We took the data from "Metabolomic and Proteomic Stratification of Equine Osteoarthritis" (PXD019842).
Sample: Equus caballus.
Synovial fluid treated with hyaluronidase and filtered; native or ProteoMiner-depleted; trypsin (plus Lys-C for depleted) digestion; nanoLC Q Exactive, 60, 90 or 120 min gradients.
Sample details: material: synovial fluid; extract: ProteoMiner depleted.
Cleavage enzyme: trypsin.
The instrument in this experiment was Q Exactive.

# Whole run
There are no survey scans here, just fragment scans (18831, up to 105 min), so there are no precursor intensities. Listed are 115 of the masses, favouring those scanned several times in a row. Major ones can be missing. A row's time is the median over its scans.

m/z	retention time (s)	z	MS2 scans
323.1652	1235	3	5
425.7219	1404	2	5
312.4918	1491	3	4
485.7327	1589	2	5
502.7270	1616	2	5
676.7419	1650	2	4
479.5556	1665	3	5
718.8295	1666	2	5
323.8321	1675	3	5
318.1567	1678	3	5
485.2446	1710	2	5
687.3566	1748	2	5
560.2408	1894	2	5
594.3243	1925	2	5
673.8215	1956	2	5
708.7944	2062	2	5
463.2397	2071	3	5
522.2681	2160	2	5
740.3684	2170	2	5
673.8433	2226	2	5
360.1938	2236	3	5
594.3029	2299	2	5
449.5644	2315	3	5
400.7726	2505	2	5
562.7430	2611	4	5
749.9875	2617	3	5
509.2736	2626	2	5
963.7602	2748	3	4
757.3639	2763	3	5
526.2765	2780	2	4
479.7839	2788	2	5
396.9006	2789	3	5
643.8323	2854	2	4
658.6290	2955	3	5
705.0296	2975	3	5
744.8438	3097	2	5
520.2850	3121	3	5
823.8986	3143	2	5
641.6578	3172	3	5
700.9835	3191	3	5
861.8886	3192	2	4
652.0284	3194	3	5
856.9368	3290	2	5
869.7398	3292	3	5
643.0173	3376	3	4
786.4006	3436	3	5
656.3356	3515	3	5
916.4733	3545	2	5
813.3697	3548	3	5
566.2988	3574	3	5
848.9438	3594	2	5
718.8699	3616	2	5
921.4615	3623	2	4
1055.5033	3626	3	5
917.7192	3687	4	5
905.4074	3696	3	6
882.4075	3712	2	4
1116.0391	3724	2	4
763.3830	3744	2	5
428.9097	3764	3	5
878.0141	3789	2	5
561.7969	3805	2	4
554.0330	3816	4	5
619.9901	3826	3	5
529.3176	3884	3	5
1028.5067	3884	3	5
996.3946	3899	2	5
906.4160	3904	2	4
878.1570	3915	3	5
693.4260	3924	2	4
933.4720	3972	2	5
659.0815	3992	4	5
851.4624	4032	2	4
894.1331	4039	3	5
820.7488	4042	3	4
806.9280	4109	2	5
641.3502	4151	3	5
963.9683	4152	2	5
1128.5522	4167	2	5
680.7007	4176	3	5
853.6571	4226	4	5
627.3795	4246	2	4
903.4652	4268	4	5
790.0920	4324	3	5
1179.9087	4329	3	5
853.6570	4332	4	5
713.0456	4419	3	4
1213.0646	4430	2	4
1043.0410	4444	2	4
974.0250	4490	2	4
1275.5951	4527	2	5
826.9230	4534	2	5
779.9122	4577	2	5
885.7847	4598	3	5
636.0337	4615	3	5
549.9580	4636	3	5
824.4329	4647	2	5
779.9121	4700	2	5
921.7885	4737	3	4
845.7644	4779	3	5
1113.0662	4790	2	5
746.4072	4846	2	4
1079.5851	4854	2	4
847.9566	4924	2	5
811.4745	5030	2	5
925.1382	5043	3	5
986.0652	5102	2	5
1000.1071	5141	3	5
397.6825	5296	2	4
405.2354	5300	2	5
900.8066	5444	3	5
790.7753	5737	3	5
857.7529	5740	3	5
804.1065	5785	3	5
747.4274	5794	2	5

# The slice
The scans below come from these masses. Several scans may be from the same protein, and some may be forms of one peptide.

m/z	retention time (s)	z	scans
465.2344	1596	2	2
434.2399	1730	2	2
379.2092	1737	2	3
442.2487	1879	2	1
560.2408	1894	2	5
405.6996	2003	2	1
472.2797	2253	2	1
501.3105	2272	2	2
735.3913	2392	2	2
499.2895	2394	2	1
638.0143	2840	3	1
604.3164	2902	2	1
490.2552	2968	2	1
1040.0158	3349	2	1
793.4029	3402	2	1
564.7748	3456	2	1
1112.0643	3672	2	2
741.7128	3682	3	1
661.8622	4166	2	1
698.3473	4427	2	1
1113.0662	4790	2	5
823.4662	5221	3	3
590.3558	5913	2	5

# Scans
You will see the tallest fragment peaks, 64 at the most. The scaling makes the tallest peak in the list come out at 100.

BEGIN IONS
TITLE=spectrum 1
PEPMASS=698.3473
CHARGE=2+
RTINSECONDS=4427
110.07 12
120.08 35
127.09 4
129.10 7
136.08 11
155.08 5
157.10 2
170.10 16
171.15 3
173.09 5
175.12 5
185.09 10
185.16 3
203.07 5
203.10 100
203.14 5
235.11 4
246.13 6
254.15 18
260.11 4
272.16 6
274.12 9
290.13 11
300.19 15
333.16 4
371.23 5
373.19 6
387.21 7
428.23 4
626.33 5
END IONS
Labelled peaks:
immonium F 120.08
b(2)-H2O 155.08
b(2) 173.09
y(2)-H2O 185.09
int. SD 203.07
y(2) 203.10
int. FS 235.11
int. C[Carbamidomethyl]L-CO 246.13
b(3)-H2O 254.15
int. VC[Carbamidomethyl] 260.11
b(3) 272.16
int. C[Carbamidomethyl]L 274.12
y(3) 290.13
int. TVV 300.19
b(4) 371.23
int. VC[Carbamidomethyl]L 373.19
int. C[Carbamidomethyl]LI 387.21
b(6)-H2O 626.33
Possible peptides:
#1 ATVVC[Carbamidomethyl]LISDFSPS (0.90)

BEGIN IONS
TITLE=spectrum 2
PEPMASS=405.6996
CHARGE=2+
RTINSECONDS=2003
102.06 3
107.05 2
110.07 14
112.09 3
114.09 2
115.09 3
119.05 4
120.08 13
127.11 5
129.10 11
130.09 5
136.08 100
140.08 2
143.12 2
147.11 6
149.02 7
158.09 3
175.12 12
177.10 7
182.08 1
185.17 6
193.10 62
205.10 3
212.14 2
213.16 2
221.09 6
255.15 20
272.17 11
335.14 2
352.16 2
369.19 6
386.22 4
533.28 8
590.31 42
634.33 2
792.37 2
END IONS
Labelled peaks:
immonium R-NH3 112.09
immonium F 120.08
immonium Y 136.08
y(1)-NH3 158.09
y(1) 175.12
int. GF-CO 177.10
a(2) 193.10
int. GF 205.10
b(2) 221.09
y(2)-NH3 255.15
y(2) 272.17
y(3)-NH3 369.19
y(3) 386.22
y(4) 533.28
y(5) 590.31
Possible peptides:
#1 GYGFNPR (0.99)

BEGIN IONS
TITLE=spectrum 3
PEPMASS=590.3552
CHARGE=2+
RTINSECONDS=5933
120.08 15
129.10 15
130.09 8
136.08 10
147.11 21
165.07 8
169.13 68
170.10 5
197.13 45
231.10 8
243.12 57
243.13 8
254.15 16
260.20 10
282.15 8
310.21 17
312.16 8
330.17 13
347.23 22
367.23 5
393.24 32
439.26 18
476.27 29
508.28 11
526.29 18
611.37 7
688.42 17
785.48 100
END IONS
Labelled peaks:
y(1)-H2O 129.10
y(1)-NH3 130.09
y(1) 147.11
int. PV-CO 169.13
int. PV 197.13
int. LE 243.13
a(3) 254.15
y(2) 260.20
b(3) 282.15
int. LPV 310.21
int. LES-H2O 312.16
int. LES 330.17
y(3) 347.23
y(7) 2+ 393.24
int. PVLE 439.26
y(4) 476.27
int. PVLES 526.29
y(6) 688.42
y(7) 785.48
Possible peptides:
#1 [Gln->pyro-Glu]-QGLLPVLESLK (0.99)

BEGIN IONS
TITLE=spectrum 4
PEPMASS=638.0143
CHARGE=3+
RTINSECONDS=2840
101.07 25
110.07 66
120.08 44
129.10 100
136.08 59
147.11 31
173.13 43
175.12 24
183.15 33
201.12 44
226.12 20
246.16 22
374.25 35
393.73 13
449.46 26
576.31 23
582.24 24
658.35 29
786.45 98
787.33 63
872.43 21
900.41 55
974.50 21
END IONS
Labelled peaks:
immonium Q 101.07
y(1)-H2O 129.10
y(1) 147.11
y(3) 374.25
y(7) 2+ 393.73
y(5) 576.31
y(7) 786.45
b(7) 787.33
a(8) 872.43
b(8) 900.41
Possible peptides:
#1 RDENSGQLLLPLSDARK (0.90)

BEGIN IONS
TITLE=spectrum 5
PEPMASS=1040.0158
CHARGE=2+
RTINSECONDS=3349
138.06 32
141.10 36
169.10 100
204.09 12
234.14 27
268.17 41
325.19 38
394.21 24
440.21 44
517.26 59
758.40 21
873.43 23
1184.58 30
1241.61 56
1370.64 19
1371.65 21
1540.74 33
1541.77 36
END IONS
Labelled peaks:
int. PA-CO 141.10
int. PA 169.10
y(2) 234.14
int. VPA 268.17
int. PAVG 325.19
b(5) 440.21
y(5) 517.26
y(7) 758.40
y(8) 873.43
y(11) 1184.58
y(12) 1241.61
y(13) 1370.64
y(13) isotope 1371.65
y(15) 1540.74
Possible peptides:
#1 GDVPAVGLEGPDVDLQGPESK (0.90)

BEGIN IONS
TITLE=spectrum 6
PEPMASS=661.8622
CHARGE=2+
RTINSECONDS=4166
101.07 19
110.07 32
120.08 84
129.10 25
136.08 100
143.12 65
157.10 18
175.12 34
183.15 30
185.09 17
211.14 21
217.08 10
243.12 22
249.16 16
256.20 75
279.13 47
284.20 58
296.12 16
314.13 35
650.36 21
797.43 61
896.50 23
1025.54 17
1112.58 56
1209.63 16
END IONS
Labelled peaks:
immonium Q 101.07
immonium F 120.08
y(1) 175.12
a(2) 183.15
b(2) 211.14
int. PSE-H2O 296.12
int. PSE 314.13
y(5) 650.36
y(6) 797.43
y(7) 896.50
y(8) 1025.54
y(9) 1112.58
y(10) 1209.63
Possible peptides:
#1 LPSEVFSQLFR (0.99)

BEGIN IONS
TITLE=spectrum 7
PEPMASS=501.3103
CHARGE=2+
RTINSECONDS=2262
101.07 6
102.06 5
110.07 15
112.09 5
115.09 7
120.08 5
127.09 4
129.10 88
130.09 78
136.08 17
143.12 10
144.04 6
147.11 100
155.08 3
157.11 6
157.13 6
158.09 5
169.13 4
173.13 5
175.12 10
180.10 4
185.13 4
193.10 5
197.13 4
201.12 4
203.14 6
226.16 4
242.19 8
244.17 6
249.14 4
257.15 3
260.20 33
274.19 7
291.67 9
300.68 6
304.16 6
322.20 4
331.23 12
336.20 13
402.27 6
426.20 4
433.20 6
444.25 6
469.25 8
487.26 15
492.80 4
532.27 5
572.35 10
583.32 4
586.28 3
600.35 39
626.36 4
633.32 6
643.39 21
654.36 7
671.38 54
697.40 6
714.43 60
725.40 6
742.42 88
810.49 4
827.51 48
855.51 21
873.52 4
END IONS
Labelled peaks:
immonium R-NH3 112.09
y(1)-H2O 129.10
y(1)-NH3 130.09
y(1) 147.11
int. LA-CO 157.13
int. SL-CO 173.13
int. LA 185.13
int. SL 201.12
y(2)-H2O 242.19
y(2) 260.20
b(6)-H2O 2+ 291.67
b(6) 2+ 300.68
y(3) 331.23
b(7) 2+ 336.20
y(4) 402.27
b(5)-H2O 469.25
b(5) 487.26
precursor-NH3 2+ 492.80
a(6) 572.35
b(6)-NH3 583.32
b(6) 600.35
a(7) 643.39
b(7)-NH3 654.36
b(7) 671.38
a(8) 714.43
b(8)-NH3 725.40
b(8) 742.42
a(9) 827.51
b(9) 855.51
Possible peptides:
#1 RSGVSLAALK (0.99)

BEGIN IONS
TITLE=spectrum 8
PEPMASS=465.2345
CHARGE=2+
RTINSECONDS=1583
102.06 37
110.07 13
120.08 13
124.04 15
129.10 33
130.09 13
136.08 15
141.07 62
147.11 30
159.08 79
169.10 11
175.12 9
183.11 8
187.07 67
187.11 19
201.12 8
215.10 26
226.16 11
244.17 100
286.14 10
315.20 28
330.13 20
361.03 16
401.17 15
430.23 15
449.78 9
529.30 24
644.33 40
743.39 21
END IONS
Labelled peaks:
immonium E 102.06
y(1)-H2O 129.10
y(1)-NH3 130.09
y(1) 147.11
a(2) 159.08
int. AP 169.10
b(2) 187.07
int. VD-CO 187.11
int. VD 215.10
y(2)-H2O 226.16
y(2) 244.17
b(3) 286.14
y(3) 315.20
int. DVD 330.13
b(4) 401.17
y(4) 430.23
y(5) 529.30
y(6) 644.33
y(7) 743.39
Possible peptides:
#1 GEVDVDAPK (0.99)

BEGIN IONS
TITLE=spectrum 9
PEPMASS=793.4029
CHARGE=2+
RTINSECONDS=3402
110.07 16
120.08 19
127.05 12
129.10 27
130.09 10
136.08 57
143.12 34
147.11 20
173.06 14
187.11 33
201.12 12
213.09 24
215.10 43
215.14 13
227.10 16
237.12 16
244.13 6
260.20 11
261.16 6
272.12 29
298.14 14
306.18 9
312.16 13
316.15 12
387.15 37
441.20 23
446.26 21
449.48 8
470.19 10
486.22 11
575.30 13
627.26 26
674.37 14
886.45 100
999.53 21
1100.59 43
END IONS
Labelled peaks:
y(1)-H2O 129.10
y(1)-NH3 130.09
y(1) 147.11
b(2) 173.06
int. DV-CO 187.11
int. VT 201.12
int. PD 213.09
int. DV 215.10
int. TL 215.14
a(3) 244.13
y(2) 260.20
b(3) 272.12
int. DVT-H2O 298.14
int. PDV 312.16
int. DVT 316.15
b(4) 387.15
int. PDVE 441.20
y(4) 446.26
b(5) 486.22
y(5) 575.30
int. PDVEGE 627.26
y(6) 674.37
y(8) 886.45
y(9) 999.53
y(10) 1100.59
Possible peptides:
#1 GDVDVTLPDVEGEIK (0.99)

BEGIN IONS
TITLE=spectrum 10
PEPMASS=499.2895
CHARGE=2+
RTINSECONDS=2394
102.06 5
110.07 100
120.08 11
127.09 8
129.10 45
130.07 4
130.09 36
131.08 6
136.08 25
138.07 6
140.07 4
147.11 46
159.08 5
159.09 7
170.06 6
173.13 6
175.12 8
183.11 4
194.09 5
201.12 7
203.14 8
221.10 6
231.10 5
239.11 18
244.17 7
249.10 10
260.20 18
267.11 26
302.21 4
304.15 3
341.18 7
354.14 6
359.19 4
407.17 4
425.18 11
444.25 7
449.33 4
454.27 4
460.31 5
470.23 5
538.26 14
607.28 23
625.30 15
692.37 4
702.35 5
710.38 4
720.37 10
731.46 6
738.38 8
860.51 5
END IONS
Labelled peaks:
immonium E 102.06
immonium H 110.07
y(1)-H2O 129.10
y(1)-NH3 130.09
int. SA-CO 131.08
y(1) 147.11
int. SA 159.08
int. IS-CO 173.13
int. IS-H2O 183.11
int. IS 201.12
a(2) 239.11
b(2)-H2O 249.10
y(2) 260.20
b(2) 267.11
b(6)-H2O 2+ 304.15
b(3) 354.14
int. SAIS 359.19
b(4)-H2O 407.17
b(4) 425.18
y(4) 460.31
b(5) 538.26
b(6)-H2O 607.28
b(6) 625.30
a(7) 710.38
b(7)-H2O 720.37
y(7) 731.46
b(7) 738.38
y(8) 860.51
Possible peptides:
#1 HESAISLIK (0.99)

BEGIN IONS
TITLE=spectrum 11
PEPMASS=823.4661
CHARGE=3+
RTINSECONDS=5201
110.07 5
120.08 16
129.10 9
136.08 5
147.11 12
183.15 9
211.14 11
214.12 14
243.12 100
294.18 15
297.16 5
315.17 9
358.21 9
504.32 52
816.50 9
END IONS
Labelled peaks:
immonium F 120.08
y(1)-H2O 129.10
y(1) 147.11
int. LP-CO 183.15
int. LP 211.14
b(2) 214.12
y(2) 294.18
b(3)-H2O 297.16
b(3) 315.17
int. PLF 358.21
y(4) 504.32
y(8) 816.50
Possible peptides:
#1 VNTLSALANVDLALEQGAALPLFK (0.90)

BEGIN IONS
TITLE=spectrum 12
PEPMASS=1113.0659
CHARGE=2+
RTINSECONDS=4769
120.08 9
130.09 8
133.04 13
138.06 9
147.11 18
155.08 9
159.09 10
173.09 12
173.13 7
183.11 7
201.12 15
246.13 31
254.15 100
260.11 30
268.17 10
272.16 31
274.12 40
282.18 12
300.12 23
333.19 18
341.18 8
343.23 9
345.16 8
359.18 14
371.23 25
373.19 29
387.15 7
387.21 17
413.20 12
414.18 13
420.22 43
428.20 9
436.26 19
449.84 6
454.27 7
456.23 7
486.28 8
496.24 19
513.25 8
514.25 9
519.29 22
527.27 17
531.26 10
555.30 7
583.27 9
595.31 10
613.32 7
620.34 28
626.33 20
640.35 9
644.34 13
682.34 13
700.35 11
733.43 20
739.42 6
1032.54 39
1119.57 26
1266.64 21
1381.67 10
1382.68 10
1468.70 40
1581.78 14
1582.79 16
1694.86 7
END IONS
Against scan 1, the neutral mass is about 829.44 Da heavier. The peaks in common include scan 1's b(2), b(3) and b(4). Shifted by that mass: scan 1's y(2) to 1032.54 (y(9) here), y(3) to 1119.57 (y(10) here).
Labelled peaks:
immonium F 120.08
y(1)-NH3 130.09
immonium C(cam) 133.04
y(1) 147.11
b(2)-H2O 155.08
immonium W 159.09
b(2) 173.09
int. TV-CO 173.13
int. TV-H2O 183.11
int. TV 201.12
int. C[Carbamidomethyl]L-CO 246.13
b(3)-H2O 254.15
int. VC[Carbamidomethyl] 260.11
b(3) 272.16
int. C[Carbamidomethyl]L 274.12
int. PSD 300.12
y(2) 333.19
a(4) 343.23
int. VVC[Carbamidomethyl] 359.18
b(4) 371.23
int. VC[Carbamidomethyl]L 373.19
int. SPSD 387.15
int. C[Carbamidomethyl]LI 387.21
int. PSDL 413.20
y(3) 420.22
int. VC[Carbamidomethyl]LI 486.28
b(5)-H2O 513.25
int. PSDLT 514.25
y(4) 519.29
b(5) 531.26
int. PSDLTV 613.32
y(5) 620.34
b(6)-H2O 626.33
b(6) 644.34
y(6) 733.43
b(7)-H2O 739.42
y(9) 1032.54
y(10) 1119.57
y(11) 1266.64
y(12) 1381.67
y(12) isotope 1382.68
y(13) 1468.70
y(14) 1581.78
y(14) isotope 1582.79
y(15) 1694.86
Possible peptides:
#1 ATVVC[Carbamidomethyl]LISDFSPSDLTVSWK (0.99)

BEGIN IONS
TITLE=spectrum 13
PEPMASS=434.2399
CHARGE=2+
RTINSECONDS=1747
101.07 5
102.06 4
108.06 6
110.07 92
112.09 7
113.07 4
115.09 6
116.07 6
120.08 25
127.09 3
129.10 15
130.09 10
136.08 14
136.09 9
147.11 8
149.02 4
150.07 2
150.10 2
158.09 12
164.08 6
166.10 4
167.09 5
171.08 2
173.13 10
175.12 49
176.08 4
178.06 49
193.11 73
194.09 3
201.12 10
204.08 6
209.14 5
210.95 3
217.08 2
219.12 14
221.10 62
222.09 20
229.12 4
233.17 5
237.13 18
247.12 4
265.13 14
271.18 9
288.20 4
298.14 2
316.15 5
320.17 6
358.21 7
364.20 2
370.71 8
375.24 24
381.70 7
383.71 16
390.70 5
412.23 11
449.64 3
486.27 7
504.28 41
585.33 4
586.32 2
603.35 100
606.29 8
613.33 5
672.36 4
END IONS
Labelled peaks:
immonium E 102.06
immonium H 110.07
immonium R-NH3 112.09
y(1)-NH3 158.09
int. SL-CO 173.13
y(1) 175.12
int. SL 201.12
int. ES 217.08
int. VE 229.12
a(2) 237.13
b(2) 265.13
y(2)-NH3 271.18
y(2) 288.20
int. VES-H2O 298.14
int. VES 316.15
y(3)-NH3 358.21
b(3) 364.20
y(6) 2+ 370.71
y(3) 375.24
y(4)-H2O 486.27
y(4) 504.28
y(5)-H2O 585.33
y(5)-NH3 586.32
y(5) 603.35
Possible peptides:
#1 [Delta:H(2)C(2)]-THVESLR (0.85)

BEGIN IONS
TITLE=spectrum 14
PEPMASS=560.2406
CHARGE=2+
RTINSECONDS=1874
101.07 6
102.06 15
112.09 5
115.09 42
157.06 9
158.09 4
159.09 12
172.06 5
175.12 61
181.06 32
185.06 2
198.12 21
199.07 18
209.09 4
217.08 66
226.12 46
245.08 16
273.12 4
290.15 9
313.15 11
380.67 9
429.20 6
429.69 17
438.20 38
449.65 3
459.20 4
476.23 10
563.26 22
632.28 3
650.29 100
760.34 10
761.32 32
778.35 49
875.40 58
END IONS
Labelled peaks:
immonium Q 101.07
immonium E 102.06
immonium R-NH3 112.09
y(1)-NH3 158.09
immonium W 159.09
y(1) 175.12
int. PQ-CO 198.12
a(2) 217.08
int. PQ 226.12
b(2) 245.08
y(2)-NH3 273.12
y(2) 290.15
int. PQS 313.15
y(6)-H2O 2+ 380.67
y(7)-H2O 2+ 429.20
y(7)-NH3 2+ 429.69
y(7) 2+ 438.20
y(3)-NH3 459.20
y(3) 476.23
y(4) 563.26
y(5)-H2O 632.28
y(5) 650.29
y(6)-H2O 760.34
y(6)-NH3 761.32
y(6) 778.35
y(7) 875.40
Possible peptides:
#1 DEPQSSWDR (0.99)

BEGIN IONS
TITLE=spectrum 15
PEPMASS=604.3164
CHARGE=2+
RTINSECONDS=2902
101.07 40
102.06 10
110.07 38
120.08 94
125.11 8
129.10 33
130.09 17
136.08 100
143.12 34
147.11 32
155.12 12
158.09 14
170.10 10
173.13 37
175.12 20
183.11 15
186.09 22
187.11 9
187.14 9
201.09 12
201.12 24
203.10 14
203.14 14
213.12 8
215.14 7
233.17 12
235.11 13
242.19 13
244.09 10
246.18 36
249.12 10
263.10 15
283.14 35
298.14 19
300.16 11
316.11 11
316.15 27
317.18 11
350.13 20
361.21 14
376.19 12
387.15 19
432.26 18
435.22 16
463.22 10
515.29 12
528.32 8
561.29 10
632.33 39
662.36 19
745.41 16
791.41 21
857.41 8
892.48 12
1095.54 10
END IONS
Labelled peaks:
immonium E 102.06
immonium F 120.08
y(1)-H2O 129.10
y(1)-NH3 130.09
y(1) 147.11
a(2) 173.13
b(2)-H2O 183.11
b(2) 201.12
y(2) 246.18
b(3)-H2O 298.14
int. EAD 316.11
b(3) 316.15
int. SDF 350.13
y(3) 361.21
int. DFI 376.19
int. AEAD 387.15
a(4) 435.22
b(4) 463.22
y(5) 561.29
y(6) 632.33
y(7) 745.41
y(8) 892.48
Possible peptides:
#1 LSDFIAEADVK (0.99)

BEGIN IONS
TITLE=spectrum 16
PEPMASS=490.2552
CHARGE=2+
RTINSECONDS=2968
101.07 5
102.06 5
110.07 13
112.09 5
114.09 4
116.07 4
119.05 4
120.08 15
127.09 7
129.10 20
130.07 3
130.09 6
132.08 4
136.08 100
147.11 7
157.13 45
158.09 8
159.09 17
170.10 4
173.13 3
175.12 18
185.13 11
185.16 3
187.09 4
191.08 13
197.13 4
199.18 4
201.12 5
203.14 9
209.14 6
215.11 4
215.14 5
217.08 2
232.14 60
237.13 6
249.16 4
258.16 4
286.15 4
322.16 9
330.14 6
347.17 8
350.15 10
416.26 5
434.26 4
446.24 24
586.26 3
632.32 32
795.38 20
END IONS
Labelled peaks:
immonium R-NH3 112.09
immonium Y 136.08
a(2) 157.13
y(1)-NH3 158.09
immonium W 159.09
y(1) 175.12
b(2) 185.13
y(2)-NH3 215.11
y(2) 232.14
int. WV-CO 258.16
int. WV 286.15
int. YW-CO 322.16
y(3)-NH3 330.14
y(3) 347.17
int. YW 350.15
y(4) 446.24
y(5) 632.32
y(6) 795.38
Possible peptides:
#1 ALYWVDGR (0.99)

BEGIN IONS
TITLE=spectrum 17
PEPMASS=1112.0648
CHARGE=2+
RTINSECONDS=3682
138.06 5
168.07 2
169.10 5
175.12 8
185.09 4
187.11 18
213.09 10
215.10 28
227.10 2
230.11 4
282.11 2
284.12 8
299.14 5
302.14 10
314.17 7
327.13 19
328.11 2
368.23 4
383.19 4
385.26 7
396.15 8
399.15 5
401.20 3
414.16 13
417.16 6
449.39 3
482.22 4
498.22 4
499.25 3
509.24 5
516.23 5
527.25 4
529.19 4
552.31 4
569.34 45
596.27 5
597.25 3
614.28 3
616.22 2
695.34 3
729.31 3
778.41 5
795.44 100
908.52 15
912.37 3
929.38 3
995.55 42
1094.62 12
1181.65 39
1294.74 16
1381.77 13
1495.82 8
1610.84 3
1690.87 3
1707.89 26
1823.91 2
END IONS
Labelled peaks:
y(1) 175.12
int. GGDP 327.13
int. GDPE 399.15
y(4)-H2O 498.22
y(4) 516.23
y(5)-NH3 596.27
b(8) 795.44
b(14) 1381.77
b(16) 1495.82
b(17) 1610.84
b(18)-NH3 1690.87
b(18) 1707.89
Possible peptides:
#1 FLHVVAGADTKGKGGGDPEDPR (0.45)

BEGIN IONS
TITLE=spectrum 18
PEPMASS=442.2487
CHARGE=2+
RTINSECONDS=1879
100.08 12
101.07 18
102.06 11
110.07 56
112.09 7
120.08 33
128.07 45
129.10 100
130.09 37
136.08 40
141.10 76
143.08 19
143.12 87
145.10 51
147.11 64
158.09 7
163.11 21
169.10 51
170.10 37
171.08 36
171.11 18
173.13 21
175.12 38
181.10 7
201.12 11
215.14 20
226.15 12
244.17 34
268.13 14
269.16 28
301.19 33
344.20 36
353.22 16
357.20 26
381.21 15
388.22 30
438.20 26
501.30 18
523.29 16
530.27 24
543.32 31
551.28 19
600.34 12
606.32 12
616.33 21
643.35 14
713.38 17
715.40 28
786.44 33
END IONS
Labelled peaks:
y(1)-H2O 129.10
y(1)-NH3 130.09
a(2) 141.10
y(1) 147.11
b(2) 169.10
y(2)-H2O 226.15
y(2) 244.17
y(3) 301.19
y(4) 388.22
y(5) 501.30
y(6) 616.33
y(7) 715.40
y(8) 786.44
Possible peptides:
#1 PAVDISGPK (0.99)

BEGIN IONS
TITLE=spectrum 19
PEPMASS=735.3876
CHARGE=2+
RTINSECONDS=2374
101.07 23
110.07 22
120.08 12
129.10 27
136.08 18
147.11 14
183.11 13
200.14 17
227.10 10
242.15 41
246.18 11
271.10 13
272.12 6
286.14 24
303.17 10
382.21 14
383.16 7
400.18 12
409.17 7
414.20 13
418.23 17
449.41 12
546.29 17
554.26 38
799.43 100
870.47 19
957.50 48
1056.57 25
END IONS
Labelled peaks:
immonium Q 101.07
y(1)-H2O 129.10
y(1) 147.11
int. IQ 242.15
y(2) 246.18
int. GDV 272.12
b(3) 286.14
int. PGVQ 382.21
int. VQGD 400.18
b(4) 414.20
y(4) 418.23
y(5) 546.29
int. PGVQGD 554.26
y(8) 799.43
y(9) 870.47
y(10) 957.50
y(11) 1056.57
Possible peptides:
#1 GDIQVSAPGVQGDVK (0.99)

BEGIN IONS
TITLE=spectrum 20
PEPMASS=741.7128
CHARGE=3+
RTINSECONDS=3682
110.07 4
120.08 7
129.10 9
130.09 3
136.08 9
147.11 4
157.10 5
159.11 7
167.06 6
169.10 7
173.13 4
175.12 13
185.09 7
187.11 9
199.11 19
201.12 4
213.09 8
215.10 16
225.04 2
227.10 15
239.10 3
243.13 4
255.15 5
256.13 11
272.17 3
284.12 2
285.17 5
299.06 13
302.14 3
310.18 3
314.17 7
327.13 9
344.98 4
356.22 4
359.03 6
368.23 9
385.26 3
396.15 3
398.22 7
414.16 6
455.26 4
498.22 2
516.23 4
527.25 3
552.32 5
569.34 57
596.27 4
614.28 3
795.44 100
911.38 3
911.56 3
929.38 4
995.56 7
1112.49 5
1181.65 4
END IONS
Labelled peaks:
immonium H 110.07
immonium F 120.08
y(1) 175.12
y(2)-NH3 255.15
y(2) 272.17
int. GGDP 327.13
b(3) 398.22
y(4)-H2O 498.22
y(4) 516.23
y(5)-NH3 596.27
b(8) 795.44
Possible peptides:
#1 FLHVVAGADTKGKGGGDPEDPR (0.45)

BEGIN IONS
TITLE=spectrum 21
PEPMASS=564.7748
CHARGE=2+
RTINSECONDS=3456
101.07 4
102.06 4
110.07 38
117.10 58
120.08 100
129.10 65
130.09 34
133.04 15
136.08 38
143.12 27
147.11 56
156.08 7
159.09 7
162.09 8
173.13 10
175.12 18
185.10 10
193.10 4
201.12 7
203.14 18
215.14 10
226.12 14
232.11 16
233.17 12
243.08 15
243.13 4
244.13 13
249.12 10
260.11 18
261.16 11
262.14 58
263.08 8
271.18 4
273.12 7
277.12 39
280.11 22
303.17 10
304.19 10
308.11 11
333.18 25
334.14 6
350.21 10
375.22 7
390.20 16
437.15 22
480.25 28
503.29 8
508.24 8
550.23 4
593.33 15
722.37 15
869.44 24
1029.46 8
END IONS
Labelled peaks:
immonium E 102.06
immonium F 120.08
y(1)-H2O 129.10
y(1)-NH3 130.09
immonium C(cam) 133.04
y(1) 147.11
int. EL-CO 215.14
a(2) 232.11
int. LF-CO 233.17
int. EL 243.13
y(2)-H2O 244.13
int. FE-CO 249.12
b(2) 260.11
int. LF 261.16
y(2) 262.14
int. FE 277.12
int. C[Carbamidomethyl]F-CO 280.11
int. C[Carbamidomethyl]F 308.11
y(3) 333.18
int. FAD 334.14
int. FEL 390.20
int. C[Carbamidomethyl]FE 437.15
y(4) 480.25
int. C[Carbamidomethyl]FEL 550.23
y(5) 593.33
y(6) 722.37
y(7) 869.44
y(8) 1029.46
Possible peptides:
#1 VC[Carbamidomethyl]FELFADK (0.99)

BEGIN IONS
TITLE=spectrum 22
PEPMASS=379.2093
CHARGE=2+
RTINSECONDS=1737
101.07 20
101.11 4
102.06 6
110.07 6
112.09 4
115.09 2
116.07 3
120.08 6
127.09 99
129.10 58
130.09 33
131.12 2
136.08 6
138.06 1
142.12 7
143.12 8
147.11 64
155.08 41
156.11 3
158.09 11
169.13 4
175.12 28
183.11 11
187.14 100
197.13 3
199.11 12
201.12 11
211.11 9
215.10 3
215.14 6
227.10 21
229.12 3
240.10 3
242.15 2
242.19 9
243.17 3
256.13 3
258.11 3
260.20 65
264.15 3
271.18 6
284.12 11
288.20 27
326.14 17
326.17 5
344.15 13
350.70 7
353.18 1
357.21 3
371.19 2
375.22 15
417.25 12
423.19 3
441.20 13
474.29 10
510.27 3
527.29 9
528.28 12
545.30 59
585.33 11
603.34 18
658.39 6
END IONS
Labelled peaks:
immonium K 101.11
immonium E 102.06
a(2) 127.09
y(1)-H2O 129.10
y(1)-NH3 130.09
y(1) 147.11
b(2) 155.08
int. PE-CO 199.11
int. EV-CO 201.12
int. EV-H2O 211.11
int. VD 215.10
int. PE 227.10
int. EV 229.12
y(2)-H2O 242.19
y(2)-NH3 243.17
a(3) 256.13
y(2) 260.20
b(3) 284.12
int. EVD-H2O 326.14
int. PEV 326.17
int. EVD 344.15
y(6) 2+ 350.70
y(3)-H2O 357.21
y(3) 375.22
int. PEVD 441.20
y(4) 474.29
y(5)-H2O 585.33
y(5) 603.34
Possible peptides:
#1 GPEVDLK (0.50)
#2 GPEVDIK (0.50)
Mass alone cannot separate the I and L versions.

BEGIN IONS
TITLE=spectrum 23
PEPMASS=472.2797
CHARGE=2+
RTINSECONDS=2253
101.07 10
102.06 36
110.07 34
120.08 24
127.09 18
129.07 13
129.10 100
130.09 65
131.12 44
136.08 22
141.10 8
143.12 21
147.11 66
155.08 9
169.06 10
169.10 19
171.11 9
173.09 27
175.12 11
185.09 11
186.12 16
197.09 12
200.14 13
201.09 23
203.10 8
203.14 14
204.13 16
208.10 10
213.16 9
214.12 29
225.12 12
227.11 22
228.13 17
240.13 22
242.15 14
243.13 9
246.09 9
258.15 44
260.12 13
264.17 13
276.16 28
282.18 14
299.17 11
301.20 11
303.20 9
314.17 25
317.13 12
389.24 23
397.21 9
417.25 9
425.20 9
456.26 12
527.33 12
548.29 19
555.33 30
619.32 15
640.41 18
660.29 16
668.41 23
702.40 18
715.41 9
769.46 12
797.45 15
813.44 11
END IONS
Labelled peaks:
immonium Q 101.07
immonium E 102.06
y(1)-H2O 129.10
y(1)-NH3 130.09
y(1) 147.11
b(2)-NH3 225.12
b(2) 242.15
y(2)-H2O 258.15
y(2) 276.16
int. AEI 314.17
y(3) 389.24
b(4)-NH3 425.20
y(6) 702.40
y(7)-NH3 813.44
Possible peptides:
#1 LQAEILEK (0.80)
#2 GLREVIEK (0.05)
The fragments do not clearly separate these candidates.

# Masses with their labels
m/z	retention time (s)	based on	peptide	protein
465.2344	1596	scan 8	GEVDVDAPK	AHNAK
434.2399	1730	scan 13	[Delta:H(2)C(2)]-THVESLR	APOA1
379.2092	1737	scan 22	GPEVDLK (I or L uncertain)	AHNAK
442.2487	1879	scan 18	PAVDISGPK	AHNAK
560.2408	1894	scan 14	DEPQSSWDR	APOA1
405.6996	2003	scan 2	GYGFNPR	APOB
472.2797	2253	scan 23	LQAEILEK (uncertain)	AIG1-type G domain-containing protein (A0A3Q2GW83), if the peptide is right
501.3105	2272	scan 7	RSGVSLAALK	H1-2
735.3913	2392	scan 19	GDIQVSAPGVQGDVK	AHNAK
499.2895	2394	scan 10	HESAISLIK	APOB
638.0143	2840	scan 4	RDENSGQLLLPLSDARK	PLEC
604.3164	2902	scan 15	LSDFIAEADVK	AIG1-type G domain-containing protein (A0A3Q2GW83)
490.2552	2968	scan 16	ALYWVDGR	APOB
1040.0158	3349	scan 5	GDVPAVGLEGPDVDLQGPESK	AHNAK
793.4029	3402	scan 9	GDVDVTLPDVEGEIK	AHNAK
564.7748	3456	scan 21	VC[Carbamidomethyl]FELFADK	PPIA
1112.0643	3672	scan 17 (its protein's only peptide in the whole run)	FLHVVAGADTKGKGGGDPEDPR (only a guess)	PRRT1B, if the peptide is right (rests on one peptide)
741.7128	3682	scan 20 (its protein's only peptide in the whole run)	FLHVVAGADTKGKGGGDPEDPR (only a guess)	PRRT1B, if the peptide is right (rests on one peptide)
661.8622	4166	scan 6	LPSEVFSQLFR	CPN2
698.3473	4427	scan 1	ATVVC[Carbamidomethyl]LISDFSPS	IGL
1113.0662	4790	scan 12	ATVVC[Carbamidomethyl]LISDFSPSDLTVSWK	IGL
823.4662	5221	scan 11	VNTLSALANVDLALEQGAALPLFK	IQGAP1
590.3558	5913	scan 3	[Gln->pyro-Glu]-QGLLPVLESLK	APOA1

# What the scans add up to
- Scans 1 and 12: 2 peptides of Immmunoglobulin lambda light chain variable region (IGL, A0A0A1E6F4). These scans cover residues 153-172 of its 224 residues.
- Scans 2, 10 and 16: 3 peptides of Apolipoprotein B (APOB, A0A3Q2HRX3). These scans cover residues 97-103, 713-720 and 3402-3410 of its 4562 residues.
- Scans 3, 13 and 14: 3 peptides of Apolipoprotein A-I (APOA1, A0A9L0RR06). These scans cover residues 25-33, 162-168 and 224-234 of its 251 residues.
- Scans 5, 8, 9, 18, 19 and 22: 6 peptides of AHNAK nucleoprotein (AHNAK, A0A3Q2HJF2). These scans cover residues 516-530, 776-784, 1339-1353, 2396-2404, 2855-2861 and 5199-5219 of its 5885 residues.